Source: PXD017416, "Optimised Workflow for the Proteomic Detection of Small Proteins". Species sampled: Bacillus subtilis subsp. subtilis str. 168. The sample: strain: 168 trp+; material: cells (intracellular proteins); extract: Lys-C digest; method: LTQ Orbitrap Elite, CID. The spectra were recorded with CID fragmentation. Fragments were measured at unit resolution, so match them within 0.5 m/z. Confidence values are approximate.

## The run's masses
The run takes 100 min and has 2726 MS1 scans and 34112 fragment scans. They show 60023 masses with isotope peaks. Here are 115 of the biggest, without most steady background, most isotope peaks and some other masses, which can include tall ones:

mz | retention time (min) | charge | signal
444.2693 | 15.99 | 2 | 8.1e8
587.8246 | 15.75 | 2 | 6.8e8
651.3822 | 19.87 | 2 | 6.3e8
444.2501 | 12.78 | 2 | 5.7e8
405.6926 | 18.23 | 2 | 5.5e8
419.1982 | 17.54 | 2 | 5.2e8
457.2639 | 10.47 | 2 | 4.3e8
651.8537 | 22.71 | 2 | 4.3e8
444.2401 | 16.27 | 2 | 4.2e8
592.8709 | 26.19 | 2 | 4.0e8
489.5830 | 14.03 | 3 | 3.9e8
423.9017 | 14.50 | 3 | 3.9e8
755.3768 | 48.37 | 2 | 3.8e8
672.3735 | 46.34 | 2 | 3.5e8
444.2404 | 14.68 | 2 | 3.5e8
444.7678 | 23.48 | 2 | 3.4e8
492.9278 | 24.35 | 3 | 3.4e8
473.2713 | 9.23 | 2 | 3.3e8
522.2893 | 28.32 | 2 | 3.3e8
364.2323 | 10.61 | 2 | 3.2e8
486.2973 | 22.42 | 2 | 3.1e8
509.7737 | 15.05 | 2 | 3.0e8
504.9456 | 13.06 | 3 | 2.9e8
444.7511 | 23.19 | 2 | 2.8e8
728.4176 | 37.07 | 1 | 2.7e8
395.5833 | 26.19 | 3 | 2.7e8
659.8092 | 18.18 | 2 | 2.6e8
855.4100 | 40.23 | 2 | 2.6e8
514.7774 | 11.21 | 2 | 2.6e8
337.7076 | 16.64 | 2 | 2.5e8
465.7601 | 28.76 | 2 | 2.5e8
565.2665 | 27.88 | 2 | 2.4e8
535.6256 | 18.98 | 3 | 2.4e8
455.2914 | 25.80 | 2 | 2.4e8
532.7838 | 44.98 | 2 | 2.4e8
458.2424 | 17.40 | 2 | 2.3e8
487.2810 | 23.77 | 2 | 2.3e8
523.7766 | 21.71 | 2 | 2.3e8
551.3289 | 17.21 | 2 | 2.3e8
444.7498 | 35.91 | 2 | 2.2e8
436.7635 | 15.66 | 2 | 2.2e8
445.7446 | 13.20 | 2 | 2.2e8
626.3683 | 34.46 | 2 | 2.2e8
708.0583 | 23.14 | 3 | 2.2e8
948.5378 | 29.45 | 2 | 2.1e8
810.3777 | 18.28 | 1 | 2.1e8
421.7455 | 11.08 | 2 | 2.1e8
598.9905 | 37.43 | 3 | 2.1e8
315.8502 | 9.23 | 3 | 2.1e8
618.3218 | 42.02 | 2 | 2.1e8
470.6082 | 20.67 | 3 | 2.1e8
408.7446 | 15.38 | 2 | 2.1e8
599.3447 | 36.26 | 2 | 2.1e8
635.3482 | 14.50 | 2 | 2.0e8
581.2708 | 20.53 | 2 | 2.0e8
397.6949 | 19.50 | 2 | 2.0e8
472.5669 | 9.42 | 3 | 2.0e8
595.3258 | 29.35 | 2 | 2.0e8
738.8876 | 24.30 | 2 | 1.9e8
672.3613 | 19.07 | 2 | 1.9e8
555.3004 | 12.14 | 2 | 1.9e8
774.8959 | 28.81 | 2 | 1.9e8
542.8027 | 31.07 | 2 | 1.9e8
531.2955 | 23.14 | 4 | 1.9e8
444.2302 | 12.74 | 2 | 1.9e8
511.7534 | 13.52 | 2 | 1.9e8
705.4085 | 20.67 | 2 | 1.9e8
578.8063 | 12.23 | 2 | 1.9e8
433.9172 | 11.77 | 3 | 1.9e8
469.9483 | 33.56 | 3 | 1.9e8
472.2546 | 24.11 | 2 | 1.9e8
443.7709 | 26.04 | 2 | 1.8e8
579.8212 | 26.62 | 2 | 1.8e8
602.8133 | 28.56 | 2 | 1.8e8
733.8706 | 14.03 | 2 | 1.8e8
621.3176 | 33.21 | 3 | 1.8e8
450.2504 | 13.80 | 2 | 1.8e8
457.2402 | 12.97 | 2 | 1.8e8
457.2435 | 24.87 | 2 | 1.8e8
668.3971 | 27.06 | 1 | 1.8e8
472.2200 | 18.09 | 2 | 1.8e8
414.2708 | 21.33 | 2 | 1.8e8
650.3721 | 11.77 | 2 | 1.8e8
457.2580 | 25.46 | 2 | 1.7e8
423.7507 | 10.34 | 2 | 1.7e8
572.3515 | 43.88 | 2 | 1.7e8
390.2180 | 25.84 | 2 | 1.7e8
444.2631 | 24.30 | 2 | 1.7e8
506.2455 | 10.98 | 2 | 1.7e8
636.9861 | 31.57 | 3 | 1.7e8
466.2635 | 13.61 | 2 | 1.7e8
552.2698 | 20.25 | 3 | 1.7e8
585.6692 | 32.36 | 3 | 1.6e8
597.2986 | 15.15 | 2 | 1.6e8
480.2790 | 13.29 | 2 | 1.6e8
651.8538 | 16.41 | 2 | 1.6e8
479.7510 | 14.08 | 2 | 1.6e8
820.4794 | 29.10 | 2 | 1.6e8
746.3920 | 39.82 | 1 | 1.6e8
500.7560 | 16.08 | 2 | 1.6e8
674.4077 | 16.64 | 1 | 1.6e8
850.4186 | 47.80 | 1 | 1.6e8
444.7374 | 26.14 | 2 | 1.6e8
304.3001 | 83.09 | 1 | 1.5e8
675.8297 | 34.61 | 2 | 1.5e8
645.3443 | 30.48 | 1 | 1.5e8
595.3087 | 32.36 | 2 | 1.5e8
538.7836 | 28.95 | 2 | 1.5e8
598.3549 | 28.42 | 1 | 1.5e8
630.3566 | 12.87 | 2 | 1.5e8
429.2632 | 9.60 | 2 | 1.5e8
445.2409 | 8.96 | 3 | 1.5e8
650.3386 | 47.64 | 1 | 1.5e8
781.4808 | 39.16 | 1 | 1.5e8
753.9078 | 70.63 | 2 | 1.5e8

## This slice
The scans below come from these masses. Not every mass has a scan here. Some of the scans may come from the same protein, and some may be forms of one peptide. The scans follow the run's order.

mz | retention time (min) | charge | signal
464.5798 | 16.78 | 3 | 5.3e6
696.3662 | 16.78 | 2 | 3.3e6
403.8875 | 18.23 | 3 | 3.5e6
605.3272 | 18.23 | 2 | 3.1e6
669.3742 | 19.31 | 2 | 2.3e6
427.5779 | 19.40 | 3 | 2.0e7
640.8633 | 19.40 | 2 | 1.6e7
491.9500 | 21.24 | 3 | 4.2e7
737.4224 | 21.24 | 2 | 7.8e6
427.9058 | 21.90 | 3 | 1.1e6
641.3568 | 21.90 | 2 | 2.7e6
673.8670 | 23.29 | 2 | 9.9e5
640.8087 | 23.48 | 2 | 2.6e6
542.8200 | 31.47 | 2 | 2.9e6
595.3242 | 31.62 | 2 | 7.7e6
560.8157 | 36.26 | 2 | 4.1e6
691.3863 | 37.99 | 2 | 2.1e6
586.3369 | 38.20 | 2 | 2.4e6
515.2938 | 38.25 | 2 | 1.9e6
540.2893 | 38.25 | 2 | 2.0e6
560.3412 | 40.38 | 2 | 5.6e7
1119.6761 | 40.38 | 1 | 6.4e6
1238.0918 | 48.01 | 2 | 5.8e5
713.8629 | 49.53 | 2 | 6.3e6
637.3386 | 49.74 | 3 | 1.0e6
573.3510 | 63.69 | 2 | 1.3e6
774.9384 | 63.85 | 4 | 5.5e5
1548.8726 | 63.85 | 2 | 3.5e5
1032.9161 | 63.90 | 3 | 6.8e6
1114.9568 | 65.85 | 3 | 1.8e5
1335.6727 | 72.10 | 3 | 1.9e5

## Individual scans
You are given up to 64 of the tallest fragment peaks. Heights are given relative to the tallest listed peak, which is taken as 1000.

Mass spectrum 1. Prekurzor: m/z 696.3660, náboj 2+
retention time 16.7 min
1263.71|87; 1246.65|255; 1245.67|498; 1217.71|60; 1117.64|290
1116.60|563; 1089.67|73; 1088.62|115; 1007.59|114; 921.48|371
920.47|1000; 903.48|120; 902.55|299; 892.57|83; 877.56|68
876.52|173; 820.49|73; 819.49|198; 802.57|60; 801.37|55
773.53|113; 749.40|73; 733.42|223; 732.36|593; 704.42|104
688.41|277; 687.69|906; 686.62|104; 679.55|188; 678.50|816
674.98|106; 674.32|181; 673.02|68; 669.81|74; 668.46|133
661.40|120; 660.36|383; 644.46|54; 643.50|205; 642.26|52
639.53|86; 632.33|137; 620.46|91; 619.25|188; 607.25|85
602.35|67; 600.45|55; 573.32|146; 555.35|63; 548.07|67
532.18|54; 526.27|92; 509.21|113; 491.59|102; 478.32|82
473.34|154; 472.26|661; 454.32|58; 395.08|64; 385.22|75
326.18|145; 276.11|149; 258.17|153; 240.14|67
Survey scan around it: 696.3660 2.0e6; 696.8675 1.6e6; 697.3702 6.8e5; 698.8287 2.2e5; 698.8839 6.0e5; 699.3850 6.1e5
Annotated peaks:
mz,ion
276.11,y2
472.26,y4
573.32,y5
660.36,y6
773.53,y7
1007.59,y9
639.53,y11++
385.22,b3
619.25,b5
732.36,b6
819.49,b7
920.47,b8
509.21,b9++
1116.60,b10
1245.67,b11
258.17,y2-H2O
454.32,y4-H2O
555.35,y5-H2O
642.26,y6-H2O
602.35,b5-NH3
801.37,b7-H2O
704.42,a6
1088.62,a10
1217.71,a11
687.69,precursor-H2O++
473.34,y4 M+1
661.40,y6 M+1
733.42,b6 M+1
820.49,b7 M+1
921.48,b8 M+1
1117.64,b10 M+1
1246.65,b11 M+1
Assignment: NNRYAISTPVEK
Estimated confidence: firm, 99%
Lower-ranked matches: none close
From: Pyruvate dehydrogenase E1 component subunit alpha (pdhA, P21881)

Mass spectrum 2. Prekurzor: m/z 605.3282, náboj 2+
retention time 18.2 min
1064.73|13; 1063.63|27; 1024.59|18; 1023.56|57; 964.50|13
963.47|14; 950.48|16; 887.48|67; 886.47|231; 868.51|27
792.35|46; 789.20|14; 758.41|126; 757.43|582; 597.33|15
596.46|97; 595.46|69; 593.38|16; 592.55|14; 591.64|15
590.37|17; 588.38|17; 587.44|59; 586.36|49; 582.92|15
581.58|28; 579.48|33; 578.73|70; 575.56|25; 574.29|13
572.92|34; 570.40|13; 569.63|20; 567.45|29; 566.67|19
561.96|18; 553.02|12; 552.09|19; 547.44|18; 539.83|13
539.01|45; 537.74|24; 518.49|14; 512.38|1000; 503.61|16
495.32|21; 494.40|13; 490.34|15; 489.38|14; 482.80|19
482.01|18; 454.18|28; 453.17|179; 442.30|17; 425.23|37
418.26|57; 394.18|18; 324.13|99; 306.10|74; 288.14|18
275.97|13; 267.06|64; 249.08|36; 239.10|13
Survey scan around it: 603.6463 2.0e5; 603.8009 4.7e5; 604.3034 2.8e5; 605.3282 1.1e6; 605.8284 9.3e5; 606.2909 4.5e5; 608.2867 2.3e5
Annotated peaks:
mz,ion
418.26,y4
757.43,y7
886.47,y8
1023.56,y9
512.38,y9++
324.13,b3
453.17,b4
792.35,b7
1063.63,b10
868.51,y8-H2O
306.10,b3-H2O
425.23,a4
596.46,precursor-H2O++
454.18,b4 M+1
758.41,y7 M+1
887.48,y8 M+1
1024.59,y9 M+1
1064.73,b10 M+1
Assignment: SVHEPLQ[Deamidated]TGIK
Estimated confidence: firm, 99%
Lower-ranked matches: none close
From: ATP synthase subunit alpha (atpA, P37808)

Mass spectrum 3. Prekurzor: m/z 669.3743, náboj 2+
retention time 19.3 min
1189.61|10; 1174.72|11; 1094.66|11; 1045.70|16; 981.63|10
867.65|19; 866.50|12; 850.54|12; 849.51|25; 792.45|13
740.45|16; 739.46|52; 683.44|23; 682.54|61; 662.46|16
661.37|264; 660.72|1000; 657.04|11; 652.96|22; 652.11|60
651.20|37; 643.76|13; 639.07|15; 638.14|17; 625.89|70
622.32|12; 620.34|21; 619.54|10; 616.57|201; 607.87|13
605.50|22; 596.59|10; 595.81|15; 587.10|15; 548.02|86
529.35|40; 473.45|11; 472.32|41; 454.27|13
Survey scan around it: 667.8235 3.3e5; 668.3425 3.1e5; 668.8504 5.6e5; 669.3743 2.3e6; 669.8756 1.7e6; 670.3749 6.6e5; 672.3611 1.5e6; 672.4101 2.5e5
Annotated peaks:
mz,ion
472.32,y4
682.54,y6
548.02,y9++
605.50,y10++
660.72,precursor-H2O++
473.45,y4 M+1
683.44,y6 M+1
Assignment: QDLNK[Carbamidomethyl]PLPVEK
Estimated confidence: fair, 65%
Lower-ranked matches: QDLNKPLPVE[Carbamidomethyl]K - speculative, 10%
The fragments leave the site open.
From: ATP synthase subunit alpha (atpA, P37808), if the peptide is right

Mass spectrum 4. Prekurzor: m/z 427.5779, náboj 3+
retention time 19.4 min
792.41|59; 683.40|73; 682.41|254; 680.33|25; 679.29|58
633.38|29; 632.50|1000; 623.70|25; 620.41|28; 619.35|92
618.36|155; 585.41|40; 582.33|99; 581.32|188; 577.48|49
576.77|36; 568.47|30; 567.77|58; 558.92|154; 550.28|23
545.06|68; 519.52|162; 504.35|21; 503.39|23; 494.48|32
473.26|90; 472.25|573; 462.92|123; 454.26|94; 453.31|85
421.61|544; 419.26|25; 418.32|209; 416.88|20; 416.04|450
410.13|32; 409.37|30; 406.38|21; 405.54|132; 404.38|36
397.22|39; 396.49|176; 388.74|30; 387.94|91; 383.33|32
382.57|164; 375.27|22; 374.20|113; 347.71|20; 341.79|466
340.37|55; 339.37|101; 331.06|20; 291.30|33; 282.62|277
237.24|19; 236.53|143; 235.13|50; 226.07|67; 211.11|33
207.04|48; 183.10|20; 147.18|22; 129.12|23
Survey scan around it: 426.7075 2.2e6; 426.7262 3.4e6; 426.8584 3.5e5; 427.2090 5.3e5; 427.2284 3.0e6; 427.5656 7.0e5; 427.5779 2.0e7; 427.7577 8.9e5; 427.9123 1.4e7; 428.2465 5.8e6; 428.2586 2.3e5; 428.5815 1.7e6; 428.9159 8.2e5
Annotated peaks:
mz,ion
147.18,y1
472.25,y4
585.41,y5
682.41,y6
341.79,y6++
462.92,y8++
519.52,y9++
503.39,b9++
129.12,y1-H2O
226.07,b2-H2O
453.31,b4-H2O
581.32,b5-H2O
558.92,b10-H2O++
405.54,b7++ or y7++
421.61,precursor-H2O+++
473.26,y4 M+1
683.40,y6 M+1
Assignment: QDLNKPLPVEK
Estimated confidence: firm, 99%
Lower-ranked matches: none close
From: ATP synthase subunit alpha (atpA, P37808)

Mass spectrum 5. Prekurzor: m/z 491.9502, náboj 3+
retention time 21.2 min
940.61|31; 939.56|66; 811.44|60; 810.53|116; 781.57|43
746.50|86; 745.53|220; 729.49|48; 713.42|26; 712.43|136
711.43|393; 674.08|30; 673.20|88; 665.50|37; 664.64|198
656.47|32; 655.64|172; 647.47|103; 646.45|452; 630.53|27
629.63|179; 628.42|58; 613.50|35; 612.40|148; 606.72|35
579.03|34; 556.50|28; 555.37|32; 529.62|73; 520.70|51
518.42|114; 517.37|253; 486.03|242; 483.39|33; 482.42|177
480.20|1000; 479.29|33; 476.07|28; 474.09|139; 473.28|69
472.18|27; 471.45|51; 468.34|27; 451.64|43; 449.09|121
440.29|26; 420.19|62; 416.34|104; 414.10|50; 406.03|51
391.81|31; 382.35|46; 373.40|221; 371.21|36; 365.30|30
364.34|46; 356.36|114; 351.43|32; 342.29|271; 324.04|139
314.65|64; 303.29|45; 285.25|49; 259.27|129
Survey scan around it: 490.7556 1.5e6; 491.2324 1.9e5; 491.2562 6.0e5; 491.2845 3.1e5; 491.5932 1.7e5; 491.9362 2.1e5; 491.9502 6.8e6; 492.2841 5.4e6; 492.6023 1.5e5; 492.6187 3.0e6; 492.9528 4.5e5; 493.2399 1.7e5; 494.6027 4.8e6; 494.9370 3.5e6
Annotated peaks:
mz,ion
303.29,y2
416.34,y3
517.37,y4
259.27,y4++
646.45,y5
324.04,y5++
745.53,y6
373.40,y6++
579.03,y10++
629.63,y11++
673.20,y12++
449.09,y12+++
729.49,b7
479.29,b9++
664.64,b12++
285.25,y2-H2O
628.42,y5-H2O
555.37,b5-H2O
612.40,b6-H2O
711.43,b7-H2O
356.36,b7-H2O++
810.53,b8-H2O
655.64,b12-H2O++
486.03,precursor-H2O+++
518.42,y4 M+1
613.50,b6-H2O M+1
647.47,y5 M+1
712.43,b7-H2O M+1
746.50,y6 M+1
811.44,b8-H2O M+1
Assignment: ESTVRGVVETLRK
Estimated confidence: firm, 99%
Lower-ranked matches: none close
From: ATP synthase subunit alpha (atpA, P37808)

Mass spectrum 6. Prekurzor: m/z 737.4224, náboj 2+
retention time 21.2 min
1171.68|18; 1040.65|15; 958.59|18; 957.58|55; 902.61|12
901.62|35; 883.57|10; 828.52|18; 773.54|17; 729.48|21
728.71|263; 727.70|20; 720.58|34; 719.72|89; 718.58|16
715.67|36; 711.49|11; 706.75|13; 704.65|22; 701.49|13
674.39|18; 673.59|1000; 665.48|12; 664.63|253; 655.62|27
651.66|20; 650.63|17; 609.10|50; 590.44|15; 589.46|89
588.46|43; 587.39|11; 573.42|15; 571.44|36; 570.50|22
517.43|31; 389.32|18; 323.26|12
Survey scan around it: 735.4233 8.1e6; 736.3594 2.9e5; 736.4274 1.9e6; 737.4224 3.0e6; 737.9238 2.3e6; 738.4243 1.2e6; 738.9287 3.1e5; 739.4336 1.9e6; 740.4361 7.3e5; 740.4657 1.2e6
Annotated peaks:
mz,ion
517.43,y4
901.62,y8
729.48,b7
828.52,b8
957.58,b9
1171.68,b11
728.71,precursor-H2O++
902.61,y8 M+1
958.59,b9 M+1
Assignment: ESTVRGVVETLRK
Estimated confidence: firm, 99%
Lower-ranked matches: none close
From: ATP synthase subunit alpha (atpA, P37808)

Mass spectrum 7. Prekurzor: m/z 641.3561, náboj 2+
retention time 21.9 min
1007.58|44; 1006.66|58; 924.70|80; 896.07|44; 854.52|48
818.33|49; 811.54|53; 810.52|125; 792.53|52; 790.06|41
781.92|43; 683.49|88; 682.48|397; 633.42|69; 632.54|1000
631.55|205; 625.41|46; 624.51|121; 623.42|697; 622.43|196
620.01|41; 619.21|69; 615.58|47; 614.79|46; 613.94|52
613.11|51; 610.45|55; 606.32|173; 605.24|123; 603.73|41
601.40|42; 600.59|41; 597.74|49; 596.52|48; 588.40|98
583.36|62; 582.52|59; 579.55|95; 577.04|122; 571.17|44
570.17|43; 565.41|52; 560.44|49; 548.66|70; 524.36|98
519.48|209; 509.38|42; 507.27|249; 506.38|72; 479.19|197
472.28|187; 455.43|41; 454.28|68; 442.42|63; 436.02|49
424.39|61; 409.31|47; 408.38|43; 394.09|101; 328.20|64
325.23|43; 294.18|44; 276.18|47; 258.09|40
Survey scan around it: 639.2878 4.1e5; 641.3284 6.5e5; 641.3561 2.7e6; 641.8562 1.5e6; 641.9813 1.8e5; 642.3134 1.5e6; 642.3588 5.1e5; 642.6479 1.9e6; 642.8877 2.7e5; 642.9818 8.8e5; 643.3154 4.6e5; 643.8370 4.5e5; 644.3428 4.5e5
Annotated peaks:
mz,ion
276.18,y2
682.48,y6
924.70,y8
519.48,y9++
577.04,y10++
1006.66,b9
583.36,b5-NH3
472.28,b4 or y4
810.52,b7 or y7
632.54,precursor-H2O++
683.49,y6 M+1
1007.58,b9 M+1
Assignment: Q[Deamidated]DLNKPLPVEK
Estimated confidence: good, 95%
Lower-ranked matches: none close
From: ATP synthase subunit alpha (atpA, P37808)

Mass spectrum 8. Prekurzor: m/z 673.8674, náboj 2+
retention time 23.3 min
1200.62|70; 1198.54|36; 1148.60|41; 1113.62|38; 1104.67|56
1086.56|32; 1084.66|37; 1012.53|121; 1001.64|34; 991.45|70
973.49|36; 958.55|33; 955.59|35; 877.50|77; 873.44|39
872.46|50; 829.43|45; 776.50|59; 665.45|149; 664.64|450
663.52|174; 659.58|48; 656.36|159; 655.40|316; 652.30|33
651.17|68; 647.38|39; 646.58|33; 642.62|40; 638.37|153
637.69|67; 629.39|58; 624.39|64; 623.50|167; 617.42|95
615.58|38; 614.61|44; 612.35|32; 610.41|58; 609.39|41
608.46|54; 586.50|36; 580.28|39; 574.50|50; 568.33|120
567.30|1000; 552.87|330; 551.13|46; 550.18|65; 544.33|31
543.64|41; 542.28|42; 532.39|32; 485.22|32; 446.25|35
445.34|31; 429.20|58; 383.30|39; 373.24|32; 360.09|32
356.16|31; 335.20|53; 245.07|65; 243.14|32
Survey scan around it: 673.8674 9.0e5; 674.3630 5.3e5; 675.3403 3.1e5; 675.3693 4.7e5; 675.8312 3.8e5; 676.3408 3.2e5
Annotated peaks:
mz,ion
335.20,y3
663.52,y6
776.50,y7
877.50,y8
991.45,y9
1104.67,y10
552.87,y10++
617.42,y11++
243.14,b2
356.16,b3
1012.53,b9
1113.62,b10
1200.62,b11
973.49,y9-H2O
1086.56,y10-H2O
664.64,precursor-H2O++
Assignment: IELNTLGRDTSK
Estimated confidence: firm, 99%
Lower-ranked matches: none close
From: Asparagine--tRNA ligase (asnS, P39772)

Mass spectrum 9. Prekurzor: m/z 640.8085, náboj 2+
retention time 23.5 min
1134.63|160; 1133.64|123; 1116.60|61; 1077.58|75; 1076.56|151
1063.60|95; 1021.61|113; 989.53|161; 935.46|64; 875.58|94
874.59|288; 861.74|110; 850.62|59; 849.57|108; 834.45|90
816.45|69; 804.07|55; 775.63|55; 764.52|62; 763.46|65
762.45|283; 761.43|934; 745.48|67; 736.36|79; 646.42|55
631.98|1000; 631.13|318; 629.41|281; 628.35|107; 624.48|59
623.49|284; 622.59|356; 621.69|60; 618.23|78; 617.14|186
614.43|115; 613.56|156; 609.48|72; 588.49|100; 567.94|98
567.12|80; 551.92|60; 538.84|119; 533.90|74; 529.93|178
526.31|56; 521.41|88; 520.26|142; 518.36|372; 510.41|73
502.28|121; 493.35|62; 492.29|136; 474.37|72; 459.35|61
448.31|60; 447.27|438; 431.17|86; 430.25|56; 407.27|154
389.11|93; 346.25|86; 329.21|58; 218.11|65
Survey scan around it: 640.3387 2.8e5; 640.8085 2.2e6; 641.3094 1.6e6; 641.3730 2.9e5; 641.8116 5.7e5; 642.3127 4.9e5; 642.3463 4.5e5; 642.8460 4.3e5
Annotated peaks:
mz,ion
218.11,y2
346.25,y3
447.27,y4
518.36,y5
646.42,y6
761.43,y7
874.59,y8
989.53,y9
1076.56,y10
538.84,y10++
1133.64,y11
407.27,b4
520.26,b5
834.45,b8
935.46,b9
1063.60,b10
1134.63,b11
329.21,y3-NH3
430.25,y4-NH3
628.35,y6-H2O
629.41,y6-NH3
529.93,y10-H2O++
389.11,b4-H2O
502.28,b5-H2O
745.48,b7-H2O
816.45,b8-H2O
492.29,a5
631.98,precursor-H2O++
448.31,y4 M+1
762.45,y7 M+1
875.58,y8 M+1
1077.58,y10 M+1
Assignment: FGSDLDQATQAK
Estimated confidence: firm, 99%
Lower-ranked matches: none close
From: ATP synthase subunit alpha (atpA, P37808)

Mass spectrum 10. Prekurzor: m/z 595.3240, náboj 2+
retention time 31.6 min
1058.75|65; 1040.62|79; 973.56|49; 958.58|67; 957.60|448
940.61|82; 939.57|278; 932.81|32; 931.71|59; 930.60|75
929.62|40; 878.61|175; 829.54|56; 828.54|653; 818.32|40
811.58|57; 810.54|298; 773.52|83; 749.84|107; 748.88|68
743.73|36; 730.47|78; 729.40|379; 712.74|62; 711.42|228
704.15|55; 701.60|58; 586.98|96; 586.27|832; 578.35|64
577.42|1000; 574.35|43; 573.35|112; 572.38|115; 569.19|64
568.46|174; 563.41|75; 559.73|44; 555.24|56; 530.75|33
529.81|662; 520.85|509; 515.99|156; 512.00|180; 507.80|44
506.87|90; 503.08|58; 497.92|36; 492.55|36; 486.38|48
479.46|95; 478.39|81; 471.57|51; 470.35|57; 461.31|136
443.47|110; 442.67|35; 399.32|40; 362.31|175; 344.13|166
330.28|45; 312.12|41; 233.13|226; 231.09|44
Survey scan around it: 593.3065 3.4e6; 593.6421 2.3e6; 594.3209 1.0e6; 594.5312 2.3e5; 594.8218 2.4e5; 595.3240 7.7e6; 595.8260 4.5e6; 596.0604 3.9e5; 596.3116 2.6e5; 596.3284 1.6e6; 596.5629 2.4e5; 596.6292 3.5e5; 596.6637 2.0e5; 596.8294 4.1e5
Relative to scan 5, this peptide measures about 284.20 Da lighter. The peaks in common include scan 5's b7 and b9++. Shifted by that mass: that scan's y4 to 233.13 (y2 here), y5 to 362.31 (y3 here), y6 to 461.31 (y4 here).
Annotated peaks:
mz,ion
233.13,y2
362.31,y3
461.31,y4
773.52,y7
973.56,y9
573.35,b5
729.40,b7
828.54,b8
957.60,b9
479.46,b9++
529.81,b10++
478.39,y9-H2O++
399.32,b4-H2O
555.24,b5-H2O
711.42,b7-H2O
810.54,b8-H2O
939.57,b9-H2O
1040.62,b10-H2O
586.27,precursor-H2O++
574.35,b5 M+1
730.47,b7 M+1
829.54,b8 M+1
940.61,b9-H2O M+1
958.58,b9 M+1
Assignment: ESTVRGVVETL
Estimated confidence: firm, 99%
Lower-ranked matches: none close
From: ATP synthase subunit alpha (atpA, P37808)

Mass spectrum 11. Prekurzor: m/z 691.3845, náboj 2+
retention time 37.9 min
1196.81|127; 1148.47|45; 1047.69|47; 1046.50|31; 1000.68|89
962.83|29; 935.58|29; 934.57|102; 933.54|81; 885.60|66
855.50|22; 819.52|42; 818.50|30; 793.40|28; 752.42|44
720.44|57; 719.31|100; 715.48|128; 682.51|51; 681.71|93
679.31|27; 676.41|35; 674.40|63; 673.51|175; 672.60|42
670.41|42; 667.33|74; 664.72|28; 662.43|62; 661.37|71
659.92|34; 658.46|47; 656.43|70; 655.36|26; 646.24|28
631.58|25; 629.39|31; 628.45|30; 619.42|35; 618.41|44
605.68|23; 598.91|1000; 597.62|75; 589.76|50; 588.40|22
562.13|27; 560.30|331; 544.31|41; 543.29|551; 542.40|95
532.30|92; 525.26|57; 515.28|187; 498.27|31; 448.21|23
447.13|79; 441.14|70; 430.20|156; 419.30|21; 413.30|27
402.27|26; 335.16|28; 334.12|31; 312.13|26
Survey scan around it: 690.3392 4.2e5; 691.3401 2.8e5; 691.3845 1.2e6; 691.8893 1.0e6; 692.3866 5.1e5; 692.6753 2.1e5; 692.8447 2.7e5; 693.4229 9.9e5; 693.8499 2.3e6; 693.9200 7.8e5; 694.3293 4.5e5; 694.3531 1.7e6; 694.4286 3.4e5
Annotated peaks:
mz,ion
658.46,y6
715.48,y7
885.60,y9
1000.68,y10
1196.81,y12
598.91,y12++
667.33,b7
934.57,b10
1047.69,b11
935.58,b10 M+1
Assignment: GQPVDGLGPILTSK
Estimated confidence: firm, 99%
Lower-ranked matches: none close
From: ATP synthase subunit alpha (atpA, P37808)

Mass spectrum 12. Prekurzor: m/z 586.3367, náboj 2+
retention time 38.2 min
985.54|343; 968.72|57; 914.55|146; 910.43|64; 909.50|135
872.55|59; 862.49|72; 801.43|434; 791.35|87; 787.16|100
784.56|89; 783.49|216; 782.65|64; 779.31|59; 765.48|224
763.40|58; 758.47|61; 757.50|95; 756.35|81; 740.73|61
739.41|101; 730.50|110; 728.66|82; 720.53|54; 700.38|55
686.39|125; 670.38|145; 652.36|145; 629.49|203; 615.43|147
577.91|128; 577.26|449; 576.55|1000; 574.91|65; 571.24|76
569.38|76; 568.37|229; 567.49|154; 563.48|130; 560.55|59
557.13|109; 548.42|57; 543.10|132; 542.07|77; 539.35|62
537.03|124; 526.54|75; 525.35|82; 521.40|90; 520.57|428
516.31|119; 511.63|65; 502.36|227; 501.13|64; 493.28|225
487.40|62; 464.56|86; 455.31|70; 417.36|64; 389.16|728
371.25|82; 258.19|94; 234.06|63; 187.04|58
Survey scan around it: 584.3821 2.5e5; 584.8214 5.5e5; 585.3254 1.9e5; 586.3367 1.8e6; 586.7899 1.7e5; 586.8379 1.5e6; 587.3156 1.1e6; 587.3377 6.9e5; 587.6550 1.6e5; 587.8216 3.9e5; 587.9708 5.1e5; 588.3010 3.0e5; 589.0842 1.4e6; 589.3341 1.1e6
Annotated peaks:
mz,ion
389.16,y3
502.36,y4
615.43,y5
686.39,y6
801.43,y7
914.55,y8
985.54,y9
493.28,y9++
543.10,y10++
187.04,b2
258.19,b3
371.25,b4
670.38,b7
783.49,b8
539.35,b6-H2O
652.36,b7-H2O
765.48,b8-H2O
577.26,precursor-H2O++
784.56,b8 M+1
Assignment: SVAIDAILNQK
Estimated confidence: firm, 99%
Lower-ranked matches: none close
From: ATP synthase subunit alpha (atpA, P37808)

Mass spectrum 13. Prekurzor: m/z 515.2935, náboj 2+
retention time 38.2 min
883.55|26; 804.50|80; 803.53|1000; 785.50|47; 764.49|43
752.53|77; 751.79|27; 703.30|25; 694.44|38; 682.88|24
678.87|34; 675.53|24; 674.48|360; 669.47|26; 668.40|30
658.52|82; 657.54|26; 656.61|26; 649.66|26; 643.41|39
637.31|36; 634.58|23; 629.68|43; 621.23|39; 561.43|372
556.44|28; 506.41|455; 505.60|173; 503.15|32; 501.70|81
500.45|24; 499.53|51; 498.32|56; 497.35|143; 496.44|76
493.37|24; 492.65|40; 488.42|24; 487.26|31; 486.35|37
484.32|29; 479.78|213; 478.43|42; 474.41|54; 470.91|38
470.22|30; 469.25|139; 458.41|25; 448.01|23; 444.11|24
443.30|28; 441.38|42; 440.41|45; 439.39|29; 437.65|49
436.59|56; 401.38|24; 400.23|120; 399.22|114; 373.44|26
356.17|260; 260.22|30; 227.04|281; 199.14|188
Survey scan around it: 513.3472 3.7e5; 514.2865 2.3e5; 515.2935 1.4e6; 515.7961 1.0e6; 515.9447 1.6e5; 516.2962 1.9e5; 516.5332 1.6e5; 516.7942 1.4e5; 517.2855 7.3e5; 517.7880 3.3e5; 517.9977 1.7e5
Annotated peaks:
mz,ion
260.22,y2
373.44,y3
474.41,y4
561.43,y5
674.48,y6
803.53,y7
227.04,b2
356.17,b3
469.25,b4
556.44,b5
883.55,b8
785.50,y7-H2O
199.14,a2
506.41,precursor-H2O++
470.22,b4 M+1
675.53,y6 M+1
804.50,y7 M+1
Assignment: [Delta:H(2)C(2)]-AEEISTLIK
Estimated confidence: fair, 65%
Lower-ranked matches: none close
From: ATP synthase subunit alpha (atpA, P37808), if the peptide is right

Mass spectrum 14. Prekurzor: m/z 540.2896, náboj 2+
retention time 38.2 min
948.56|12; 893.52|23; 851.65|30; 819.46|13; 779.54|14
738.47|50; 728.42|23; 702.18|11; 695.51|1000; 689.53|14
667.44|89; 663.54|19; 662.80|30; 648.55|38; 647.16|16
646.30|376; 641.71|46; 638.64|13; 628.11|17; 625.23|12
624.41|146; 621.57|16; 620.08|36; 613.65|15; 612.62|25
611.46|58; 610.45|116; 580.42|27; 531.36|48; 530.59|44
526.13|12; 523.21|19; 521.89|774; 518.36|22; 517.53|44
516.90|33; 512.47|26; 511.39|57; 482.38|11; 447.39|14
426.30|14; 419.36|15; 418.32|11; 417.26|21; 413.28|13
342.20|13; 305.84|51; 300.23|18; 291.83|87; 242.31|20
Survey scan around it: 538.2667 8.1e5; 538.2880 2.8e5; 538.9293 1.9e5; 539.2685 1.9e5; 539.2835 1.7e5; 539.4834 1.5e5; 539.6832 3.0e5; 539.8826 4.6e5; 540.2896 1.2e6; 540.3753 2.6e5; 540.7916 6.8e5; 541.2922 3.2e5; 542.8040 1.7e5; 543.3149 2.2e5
Annotated peaks:
mz,ion
417.26,y3
580.42,y4
667.44,y5
738.47,y6
851.65,y7
531.36,precursor-H2O++
Assignment: LDLASYREL
Estimated confidence: good, 90%
Lower-ranked matches: none close
From: ATP synthase subunit alpha (atpA, P37808)

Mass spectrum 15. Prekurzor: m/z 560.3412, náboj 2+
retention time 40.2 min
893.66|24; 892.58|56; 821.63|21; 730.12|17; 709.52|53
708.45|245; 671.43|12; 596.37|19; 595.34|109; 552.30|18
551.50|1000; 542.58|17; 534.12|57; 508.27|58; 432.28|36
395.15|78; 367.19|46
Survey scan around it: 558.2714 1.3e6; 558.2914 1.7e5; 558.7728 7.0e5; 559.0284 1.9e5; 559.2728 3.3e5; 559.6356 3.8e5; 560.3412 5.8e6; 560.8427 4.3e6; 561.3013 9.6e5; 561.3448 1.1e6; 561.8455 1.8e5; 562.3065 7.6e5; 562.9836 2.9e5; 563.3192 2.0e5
Annotated peaks:
mz,ion
432.28,y4
595.34,y5
708.45,y6
821.63,y7
892.58,y8
395.15,b4-NH3
508.27,b5-NH3
671.43,b6-NH3
551.50,precursor-H2O++
596.37,y5 M+1
709.52,y6 M+1
893.66,y8 M+1
Assignment: QVAILYALTK
Estimated confidence: firm, 99%
Lower-ranked matches: none close
From: ATP synthase subunit alpha (atpA, P37808)

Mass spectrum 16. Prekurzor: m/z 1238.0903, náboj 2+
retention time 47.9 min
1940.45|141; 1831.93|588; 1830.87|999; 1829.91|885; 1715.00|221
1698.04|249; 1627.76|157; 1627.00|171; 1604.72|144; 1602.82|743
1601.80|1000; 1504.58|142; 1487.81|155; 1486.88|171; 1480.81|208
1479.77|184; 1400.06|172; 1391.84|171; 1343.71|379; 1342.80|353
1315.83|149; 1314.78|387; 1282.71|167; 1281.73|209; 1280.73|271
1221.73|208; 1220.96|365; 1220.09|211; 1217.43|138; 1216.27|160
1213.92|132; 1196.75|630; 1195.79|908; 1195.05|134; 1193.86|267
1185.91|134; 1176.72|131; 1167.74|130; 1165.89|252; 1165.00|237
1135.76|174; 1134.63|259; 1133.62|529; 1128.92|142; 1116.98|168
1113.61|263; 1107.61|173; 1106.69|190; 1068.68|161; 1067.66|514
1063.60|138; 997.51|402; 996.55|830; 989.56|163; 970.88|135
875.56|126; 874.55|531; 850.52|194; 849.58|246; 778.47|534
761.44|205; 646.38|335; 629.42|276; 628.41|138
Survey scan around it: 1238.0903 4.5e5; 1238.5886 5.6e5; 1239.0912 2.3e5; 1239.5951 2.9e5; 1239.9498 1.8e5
Compared with scan 9, this peptide measures about 1194.56 Da heavier. Recurring here: scan 9's y6, y8, y9 and y11. Moved by the same mass: that scan's b4 to 1601.80 (b14 here), b5 to 1715.00 (b15 here).
Annotated peaks:
mz,ion
646.38,y6
874.55,y8
989.56,y9
1133.62,y11
1280.73,y12
1479.77,y14
1627.00,y15
1698.04,y16
778.47,b6
996.55,b8
1067.66,b9
1195.79,b10
1342.80,b11
1486.88,b13
1601.80,b14
1715.00,b15
1829.91,b16
628.41,y6-H2O
629.42,y6-NH3
1167.74,a10
761.44,y7 or b6-NH3
849.58,b7 or y16++
875.56,y8 M+1
997.51,b8 M+1
1068.68,b9 M+1
1134.63,y11 M+1
1196.75,b10 M+1
1281.73,y12 M+1
1480.81,y14 M+1
1487.81,b13 M+1
1602.82,b14 M+1
1830.87,b16 M+1
Assignment: SYRELEAFAQFGSDLDQATQAK
Estimated confidence: firm, 99%
Lower-ranked matches: none close
From: ATP synthase subunit alpha (atpA, P37808)

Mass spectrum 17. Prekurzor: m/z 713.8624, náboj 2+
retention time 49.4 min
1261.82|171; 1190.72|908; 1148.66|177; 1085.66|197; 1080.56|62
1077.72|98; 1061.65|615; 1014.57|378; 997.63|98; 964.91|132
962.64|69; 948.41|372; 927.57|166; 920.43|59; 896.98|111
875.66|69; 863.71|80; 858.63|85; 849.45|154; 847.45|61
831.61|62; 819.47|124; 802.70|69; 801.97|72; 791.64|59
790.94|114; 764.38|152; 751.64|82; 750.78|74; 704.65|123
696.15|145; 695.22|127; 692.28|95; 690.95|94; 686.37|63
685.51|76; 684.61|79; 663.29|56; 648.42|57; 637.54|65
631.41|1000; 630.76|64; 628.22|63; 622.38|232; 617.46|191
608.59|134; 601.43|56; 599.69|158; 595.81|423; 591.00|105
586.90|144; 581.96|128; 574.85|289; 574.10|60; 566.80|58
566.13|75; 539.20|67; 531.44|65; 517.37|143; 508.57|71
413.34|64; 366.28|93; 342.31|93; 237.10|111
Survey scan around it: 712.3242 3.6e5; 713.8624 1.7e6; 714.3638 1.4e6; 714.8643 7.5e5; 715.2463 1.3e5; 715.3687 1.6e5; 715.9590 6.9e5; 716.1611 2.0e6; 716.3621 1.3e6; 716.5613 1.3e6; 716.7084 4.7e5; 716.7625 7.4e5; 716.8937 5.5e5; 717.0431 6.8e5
Against scan 14, the neutral mass is about 347.15 Da heavier. Moved by the same mass: that scan's y3 to 764.38 (y6 here), y4 to 927.57 (y7 here), y5 to 1014.57 (y8 here), y6 to 1085.66 (y9 here).
Annotated peaks:
mz,ion
237.10,y2
366.28,y3
608.59,y5
764.38,y6
927.57,y7
1014.57,y8
1085.66,y9
342.31,b3
413.34,b4
663.29,b6
819.47,b7
948.41,b8
1061.65,b9
1190.72,b10
595.81,b10++
1261.82,b11
631.41,b11++
997.63,y8-NH3
591.00,y10-H2O++
648.42,y11-H2O++
802.70,b7-NH3
791.64,a7
Assignment: LDLASYRELEAF
Estimated confidence: firm, 99%
Lower-ranked matches: none close
From: ATP synthase subunit alpha (atpA, P37808)

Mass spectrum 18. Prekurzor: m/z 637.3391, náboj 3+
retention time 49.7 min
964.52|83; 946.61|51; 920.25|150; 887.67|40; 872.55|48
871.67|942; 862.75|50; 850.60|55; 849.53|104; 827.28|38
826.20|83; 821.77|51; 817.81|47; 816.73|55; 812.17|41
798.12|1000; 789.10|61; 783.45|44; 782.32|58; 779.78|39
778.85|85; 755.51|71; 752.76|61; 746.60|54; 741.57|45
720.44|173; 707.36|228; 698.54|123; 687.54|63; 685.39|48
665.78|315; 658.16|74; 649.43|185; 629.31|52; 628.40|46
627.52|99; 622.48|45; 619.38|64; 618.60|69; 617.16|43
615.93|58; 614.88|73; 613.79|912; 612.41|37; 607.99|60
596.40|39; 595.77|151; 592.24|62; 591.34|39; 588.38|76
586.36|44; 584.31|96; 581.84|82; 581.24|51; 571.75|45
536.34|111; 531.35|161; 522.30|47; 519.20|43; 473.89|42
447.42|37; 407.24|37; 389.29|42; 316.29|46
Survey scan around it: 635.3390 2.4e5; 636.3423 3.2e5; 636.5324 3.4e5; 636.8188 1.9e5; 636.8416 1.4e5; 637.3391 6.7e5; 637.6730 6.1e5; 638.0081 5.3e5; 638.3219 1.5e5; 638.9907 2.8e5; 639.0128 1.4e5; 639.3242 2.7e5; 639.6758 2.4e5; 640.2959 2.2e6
Annotated peaks:
mz,ion
407.24,y3
536.34,y4
649.43,y5
720.44,y6
849.53,y7
964.52,y8
798.12,y13++
871.67,y14++
920.25,y15++
613.79,y15+++
316.29,b3
946.61,b8
531.35,b9++
595.77,b10++
826.20,b14++
389.29,y3-H2O
850.60,y7 M+1
Assignment: APFPRITYDEAIEFLK
Estimated confidence: firm, 99%
Lower-ranked matches: none close
From: Asparagine--tRNA ligase (asnS, P39772)

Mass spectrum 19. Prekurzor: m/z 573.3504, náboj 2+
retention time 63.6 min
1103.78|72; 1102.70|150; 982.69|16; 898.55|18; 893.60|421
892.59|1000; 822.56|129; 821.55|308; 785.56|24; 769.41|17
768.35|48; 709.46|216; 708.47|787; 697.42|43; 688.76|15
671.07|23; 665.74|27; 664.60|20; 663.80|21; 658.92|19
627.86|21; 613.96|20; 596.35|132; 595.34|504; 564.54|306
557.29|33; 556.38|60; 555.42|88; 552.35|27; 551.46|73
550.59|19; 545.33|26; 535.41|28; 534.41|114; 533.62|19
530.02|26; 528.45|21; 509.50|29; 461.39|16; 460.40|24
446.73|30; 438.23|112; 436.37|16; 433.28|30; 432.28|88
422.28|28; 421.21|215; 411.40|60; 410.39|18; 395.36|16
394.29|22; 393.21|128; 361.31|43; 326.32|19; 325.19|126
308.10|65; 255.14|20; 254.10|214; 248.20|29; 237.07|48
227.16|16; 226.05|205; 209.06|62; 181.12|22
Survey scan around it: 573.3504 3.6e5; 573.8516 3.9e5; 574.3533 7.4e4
Annotated peaks:
mz,ion
248.20,y2
361.31,y3
432.28,y4
595.34,y5
708.47,y6
821.55,y7
411.40,y7++
892.59,y8
446.73,y8++
254.10,b2
325.19,b3
438.23,b4
551.46,b5
785.56,b7
898.55,b8
237.07,b2-NH3
308.10,b3-NH3
421.21,b4-NH3
534.41,b5-NH3
697.42,b6-NH3
768.35,b7-NH3
226.05,a2
564.54,precursor-H2O++
422.28,b4-NH3 M+1
433.28,y4 M+1
535.41,b5-NH3 M+1
552.35,b5 M+1
596.35,y5 M+1
709.46,y6 M+1
769.41,b7-NH3 M+1
822.56,y7 M+1
893.60,y8 M+1
Assignment: [Delta:H(2)C(2)]-QVAILYALTK
Estimated confidence: tentative, 40%
Lower-ranked matches: none close
From: ATP synthase subunit alpha (atpA, P37808), if the peptide is right

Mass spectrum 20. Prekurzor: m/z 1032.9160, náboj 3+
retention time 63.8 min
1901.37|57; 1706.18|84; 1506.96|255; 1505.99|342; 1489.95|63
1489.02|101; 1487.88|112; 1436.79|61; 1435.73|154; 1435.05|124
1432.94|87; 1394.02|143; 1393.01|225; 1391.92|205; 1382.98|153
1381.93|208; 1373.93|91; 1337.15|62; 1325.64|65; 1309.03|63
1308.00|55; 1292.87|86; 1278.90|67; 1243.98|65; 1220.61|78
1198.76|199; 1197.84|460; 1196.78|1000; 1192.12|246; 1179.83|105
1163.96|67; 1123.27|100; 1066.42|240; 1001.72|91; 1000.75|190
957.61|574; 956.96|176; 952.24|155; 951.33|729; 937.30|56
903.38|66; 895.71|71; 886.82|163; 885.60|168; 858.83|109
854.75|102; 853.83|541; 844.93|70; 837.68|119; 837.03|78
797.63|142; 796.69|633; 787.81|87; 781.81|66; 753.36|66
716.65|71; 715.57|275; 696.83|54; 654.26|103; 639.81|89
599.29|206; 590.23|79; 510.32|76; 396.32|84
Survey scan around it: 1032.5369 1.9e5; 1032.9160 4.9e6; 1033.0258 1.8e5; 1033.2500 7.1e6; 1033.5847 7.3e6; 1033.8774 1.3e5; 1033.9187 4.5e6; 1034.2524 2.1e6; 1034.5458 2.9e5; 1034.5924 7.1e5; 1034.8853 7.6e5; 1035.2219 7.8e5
Relative to scan 11, the neutral mass is about 1714.97 Da heavier. Recurring here: scan 11's y7, y9, y10, y12 and y12++.
Annotated peaks:
mz,ion
715.57,y7
885.60,y9
1000.75,y10
1196.78,y12
599.29,y12++
1381.93,y14
796.69,y16++
1706.18,y17
853.83,y17++
903.38,y18++
1066.42,y21++
1243.98,y24++
1337.15,y26++
1435.05,y28++
956.96,y28+++
1292.87,b12
1391.92,b13
1505.99,b14
858.83,b16++
951.33,b18++
1192.12,b23++
1220.61,b24++
1325.64,b26++
787.81,y16-H2O++
1373.93,b13-H2O
1487.88,b14-H2O
716.65,y7 M+1
1001.72,y10 M+1
1197.84,y12 M+1
1382.98,y14 M+1
1489.02,b14-H2O M+1
1506.96,b14 M+1
Assignment: EVPVGEELIGRIVNPLGQPVDGLGPILTSK
Estimated confidence: firm, 99%
Lower-ranked matches: none close
From: ATP synthase subunit alpha (atpA, P37808)

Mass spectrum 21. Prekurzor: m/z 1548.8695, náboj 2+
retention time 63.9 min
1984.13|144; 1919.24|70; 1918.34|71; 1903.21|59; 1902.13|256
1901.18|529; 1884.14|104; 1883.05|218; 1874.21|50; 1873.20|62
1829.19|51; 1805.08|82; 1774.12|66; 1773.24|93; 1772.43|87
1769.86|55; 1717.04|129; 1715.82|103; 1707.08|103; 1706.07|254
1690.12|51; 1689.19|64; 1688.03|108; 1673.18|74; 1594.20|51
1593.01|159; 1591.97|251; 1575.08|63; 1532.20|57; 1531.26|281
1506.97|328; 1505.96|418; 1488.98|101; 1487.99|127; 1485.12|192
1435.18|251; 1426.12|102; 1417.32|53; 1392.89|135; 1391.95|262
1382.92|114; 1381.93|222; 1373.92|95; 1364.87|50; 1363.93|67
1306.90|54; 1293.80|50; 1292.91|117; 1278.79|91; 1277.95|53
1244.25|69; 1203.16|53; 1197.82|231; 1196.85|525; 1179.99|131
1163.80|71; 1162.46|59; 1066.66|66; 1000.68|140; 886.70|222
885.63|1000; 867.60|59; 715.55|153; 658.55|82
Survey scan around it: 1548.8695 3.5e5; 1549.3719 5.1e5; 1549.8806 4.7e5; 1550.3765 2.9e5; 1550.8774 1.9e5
Same neutral mass as scan 20, in a different charge state and at about the same time. Shared peaks include scan 20's b14, y7, y9, y10, y12, y14, y17 and y28++.
Annotated peaks:
mz,ion
658.55,y6
715.55,y7
885.63,y9
1000.68,y10
1196.85,y12
1381.93,y14
1591.97,y16
1706.07,y17
1805.08,y18
1918.34,y19
1435.18,y28++
1292.91,b12
1391.95,b13
1505.96,b14
1901.18,b18
867.60,y9-H2O
1306.90,y13-H2O
1688.03,y17-H2O
1426.12,y28-H2O++
1373.92,b13-H2O
1487.99,b14-H2O
1873.20,a18
886.70,y9 M+1
1197.82,y12 M+1
1293.80,b12 M+1
1382.92,y14 M+1
1392.89,b13 M+1
1506.97,b14 M+1
1593.01,y16 M+1
1689.19,y17-H2O M+1
1707.08,y17 M+1
1902.13,b18 M+1
1919.24,y19 M+1
Assignment: EVPVGEELIGRIVNPLGQPVDGLGPILTSK
Estimated confidence: good, 90%
Lower-ranked matches: none close
From: ATP synthase subunit alpha (atpA, P37808)

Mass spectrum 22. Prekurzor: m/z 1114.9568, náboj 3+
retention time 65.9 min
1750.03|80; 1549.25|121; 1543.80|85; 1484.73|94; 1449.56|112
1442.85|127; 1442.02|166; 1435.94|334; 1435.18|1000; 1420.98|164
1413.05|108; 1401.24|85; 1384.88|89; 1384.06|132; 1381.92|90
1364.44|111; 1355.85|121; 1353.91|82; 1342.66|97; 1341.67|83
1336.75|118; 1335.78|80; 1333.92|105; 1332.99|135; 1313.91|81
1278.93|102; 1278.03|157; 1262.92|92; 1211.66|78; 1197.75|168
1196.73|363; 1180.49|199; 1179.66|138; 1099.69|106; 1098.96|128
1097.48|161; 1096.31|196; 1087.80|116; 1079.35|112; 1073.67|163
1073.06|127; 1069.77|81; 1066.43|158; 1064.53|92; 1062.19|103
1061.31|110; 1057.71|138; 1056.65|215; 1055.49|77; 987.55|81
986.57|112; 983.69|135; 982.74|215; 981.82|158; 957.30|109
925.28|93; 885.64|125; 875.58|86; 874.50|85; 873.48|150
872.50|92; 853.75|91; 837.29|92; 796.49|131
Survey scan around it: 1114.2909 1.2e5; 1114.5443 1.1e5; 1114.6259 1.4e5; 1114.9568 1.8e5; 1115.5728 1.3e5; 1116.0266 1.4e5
Annotated peaks:
mz,ion
885.64,y9
1099.69,y11
1196.73,y12
796.49,y16++
853.75,y17++
1066.43,y21++
1336.75,y26++
1435.18,y28++
1484.73,y29++
1549.25,y30++
1750.03,b16
875.58,b16++
1073.06,b20++
1313.91,b25++
1179.66,y12-NH3 or y23++
1381.92,y14 or b27-H2O++
1197.75,y12 M+1
Assignment: IMEVPVGEELIGRIVNPLGQPVDGLGPILTSK with an M+2 precursor
Estimated confidence: fair, 75%
Lower-ranked matches: IMEVPVGEELIGRIVN[Deamidated]PLGQPVDGLGPILTSK with an M+1 precursor - speculative, 15%
Deamidation and a 13C precursor both add about 1 Da.
From: ATP synthase subunit alpha (atpA, P37808)

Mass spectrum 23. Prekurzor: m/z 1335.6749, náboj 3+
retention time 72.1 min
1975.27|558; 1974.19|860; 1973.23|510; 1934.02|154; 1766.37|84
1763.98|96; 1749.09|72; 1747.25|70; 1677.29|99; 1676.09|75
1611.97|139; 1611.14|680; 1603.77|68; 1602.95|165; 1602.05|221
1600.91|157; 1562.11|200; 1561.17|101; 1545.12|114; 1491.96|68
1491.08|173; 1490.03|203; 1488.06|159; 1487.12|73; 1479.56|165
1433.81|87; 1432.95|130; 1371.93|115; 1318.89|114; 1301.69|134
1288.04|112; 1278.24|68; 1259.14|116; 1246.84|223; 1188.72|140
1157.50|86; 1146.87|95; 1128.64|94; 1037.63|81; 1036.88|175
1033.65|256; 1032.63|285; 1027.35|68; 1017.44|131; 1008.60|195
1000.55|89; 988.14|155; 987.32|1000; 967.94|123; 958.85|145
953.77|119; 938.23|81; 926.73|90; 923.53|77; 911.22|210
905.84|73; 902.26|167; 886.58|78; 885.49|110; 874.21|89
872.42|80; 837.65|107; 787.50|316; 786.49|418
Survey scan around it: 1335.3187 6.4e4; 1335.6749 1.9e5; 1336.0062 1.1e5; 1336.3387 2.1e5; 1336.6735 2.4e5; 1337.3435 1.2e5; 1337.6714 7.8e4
Annotated peaks:
mz,ion
786.49,y8
885.49,y9
1032.63,y10
1246.84,y12
1432.95,y14
1490.03,y15
1676.09,y16
1747.25,y17
874.21,y17++
1973.23,y19
987.32,y19++
1036.88,y20++
1000.55,b9
1128.64,b10
1600.91,b14
1763.98,b15
911.22,b16++
1934.02,b17
967.94,b17++
1017.44,b18++
1487.12,b27++
1561.17,b28++
1278.24,b23-H2O++
886.58,y9 M+1
1433.81,y14 M+1
1491.08,y15 M+1
Assignment: ESANPDRVMQELTEYGLVPEAWGGETIFVPLSALTGK
Estimated confidence: good, 90%
Lower-ranked matches: none close
From: Translation initiation factor IF-2 (infB, P17889)

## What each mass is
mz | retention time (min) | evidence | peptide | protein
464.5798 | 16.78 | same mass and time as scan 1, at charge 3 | NNRYAISTPVEK | pdhA
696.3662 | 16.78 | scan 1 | NNRYAISTPVEK | pdhA
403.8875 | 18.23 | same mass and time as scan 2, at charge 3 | SVHEPLQ[Deamidated]TGIK | atpA
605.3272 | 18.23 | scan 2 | SVHEPLQ[Deamidated]TGIK | atpA
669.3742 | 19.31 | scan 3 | QDLNK[Carbamidomethyl]PLPVEK (uncertain) | atpA, if the peptide is right
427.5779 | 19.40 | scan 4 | QDLNKPLPVEK | atpA
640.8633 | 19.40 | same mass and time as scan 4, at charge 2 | QDLNKPLPVEK | atpA
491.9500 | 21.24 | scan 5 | ESTVRGVVETLRK | atpA
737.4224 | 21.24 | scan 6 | ESTVRGVVETLRK | atpA
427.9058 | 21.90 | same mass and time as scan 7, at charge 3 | Q[Deamidated]DLNKPLPVEK | atpA
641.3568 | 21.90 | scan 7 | Q[Deamidated]DLNKPLPVEK | atpA
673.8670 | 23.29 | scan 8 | IELNTLGRDTSK | asnS
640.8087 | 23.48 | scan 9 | FGSDLDQATQAK | atpA
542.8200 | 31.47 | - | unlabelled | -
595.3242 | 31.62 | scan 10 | ESTVRGVVETL | atpA
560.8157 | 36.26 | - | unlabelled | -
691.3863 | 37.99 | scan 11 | GQPVDGLGPILTSK | atpA
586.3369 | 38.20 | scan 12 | SVAIDAILNQK | atpA
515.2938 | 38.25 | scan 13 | [Delta:H(2)C(2)]-AEEISTLIK (uncertain) | atpA, if the peptide is right
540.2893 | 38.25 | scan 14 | LDLASYREL | atpA
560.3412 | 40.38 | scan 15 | QVAILYALTK | atpA
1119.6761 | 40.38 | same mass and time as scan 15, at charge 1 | QVAILYALTK | atpA
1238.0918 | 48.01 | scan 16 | SYRELEAFAQFGSDLDQATQAK | atpA
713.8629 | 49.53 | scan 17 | LDLASYRELEAF | atpA
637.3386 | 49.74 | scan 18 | APFPRITYDEAIEFLK | asnS
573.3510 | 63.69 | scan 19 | [Delta:H(2)C(2)]-QVAILYALTK (only a guess) | atpA, if the peptide is right
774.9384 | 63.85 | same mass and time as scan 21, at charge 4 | EVPVGEELIGRIVNPLGQPVDGLGPILTSK | atpA
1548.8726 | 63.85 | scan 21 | EVPVGEELIGRIVNPLGQPVDGLGPILTSK | atpA
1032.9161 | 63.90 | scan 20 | EVPVGEELIGRIVNPLGQPVDGLGPILTSK | atpA
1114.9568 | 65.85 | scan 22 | IMEVPVGEELIGRIVNPLGQPVDGLGPILTSK with an M+2 precursor (uncertain) | atpA
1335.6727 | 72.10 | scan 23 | ESANPDRVMQELTEYGLVPEAWGGETIFVPLSALTGK | infB

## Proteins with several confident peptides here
- Scans 2, 4, 5, 6, 7, 9, 10, 11, 12, 14, 15, 16, 17, 20, 21 and 22: 13 peptides of ATP synthase subunit alpha (atpA, P37808). These scans cover residues 94-125, 141-151, 177-187, 202-214, 384-409 and 422-442 of its 502 residues. Scans 3, 13 and 19 may belong here too.
- Scans 8 and 18: 2 peptides of Asparagine--tRNA ligase (asnS, P39772). These scans cover residues 255-266 and 272-287 of its 430 residues.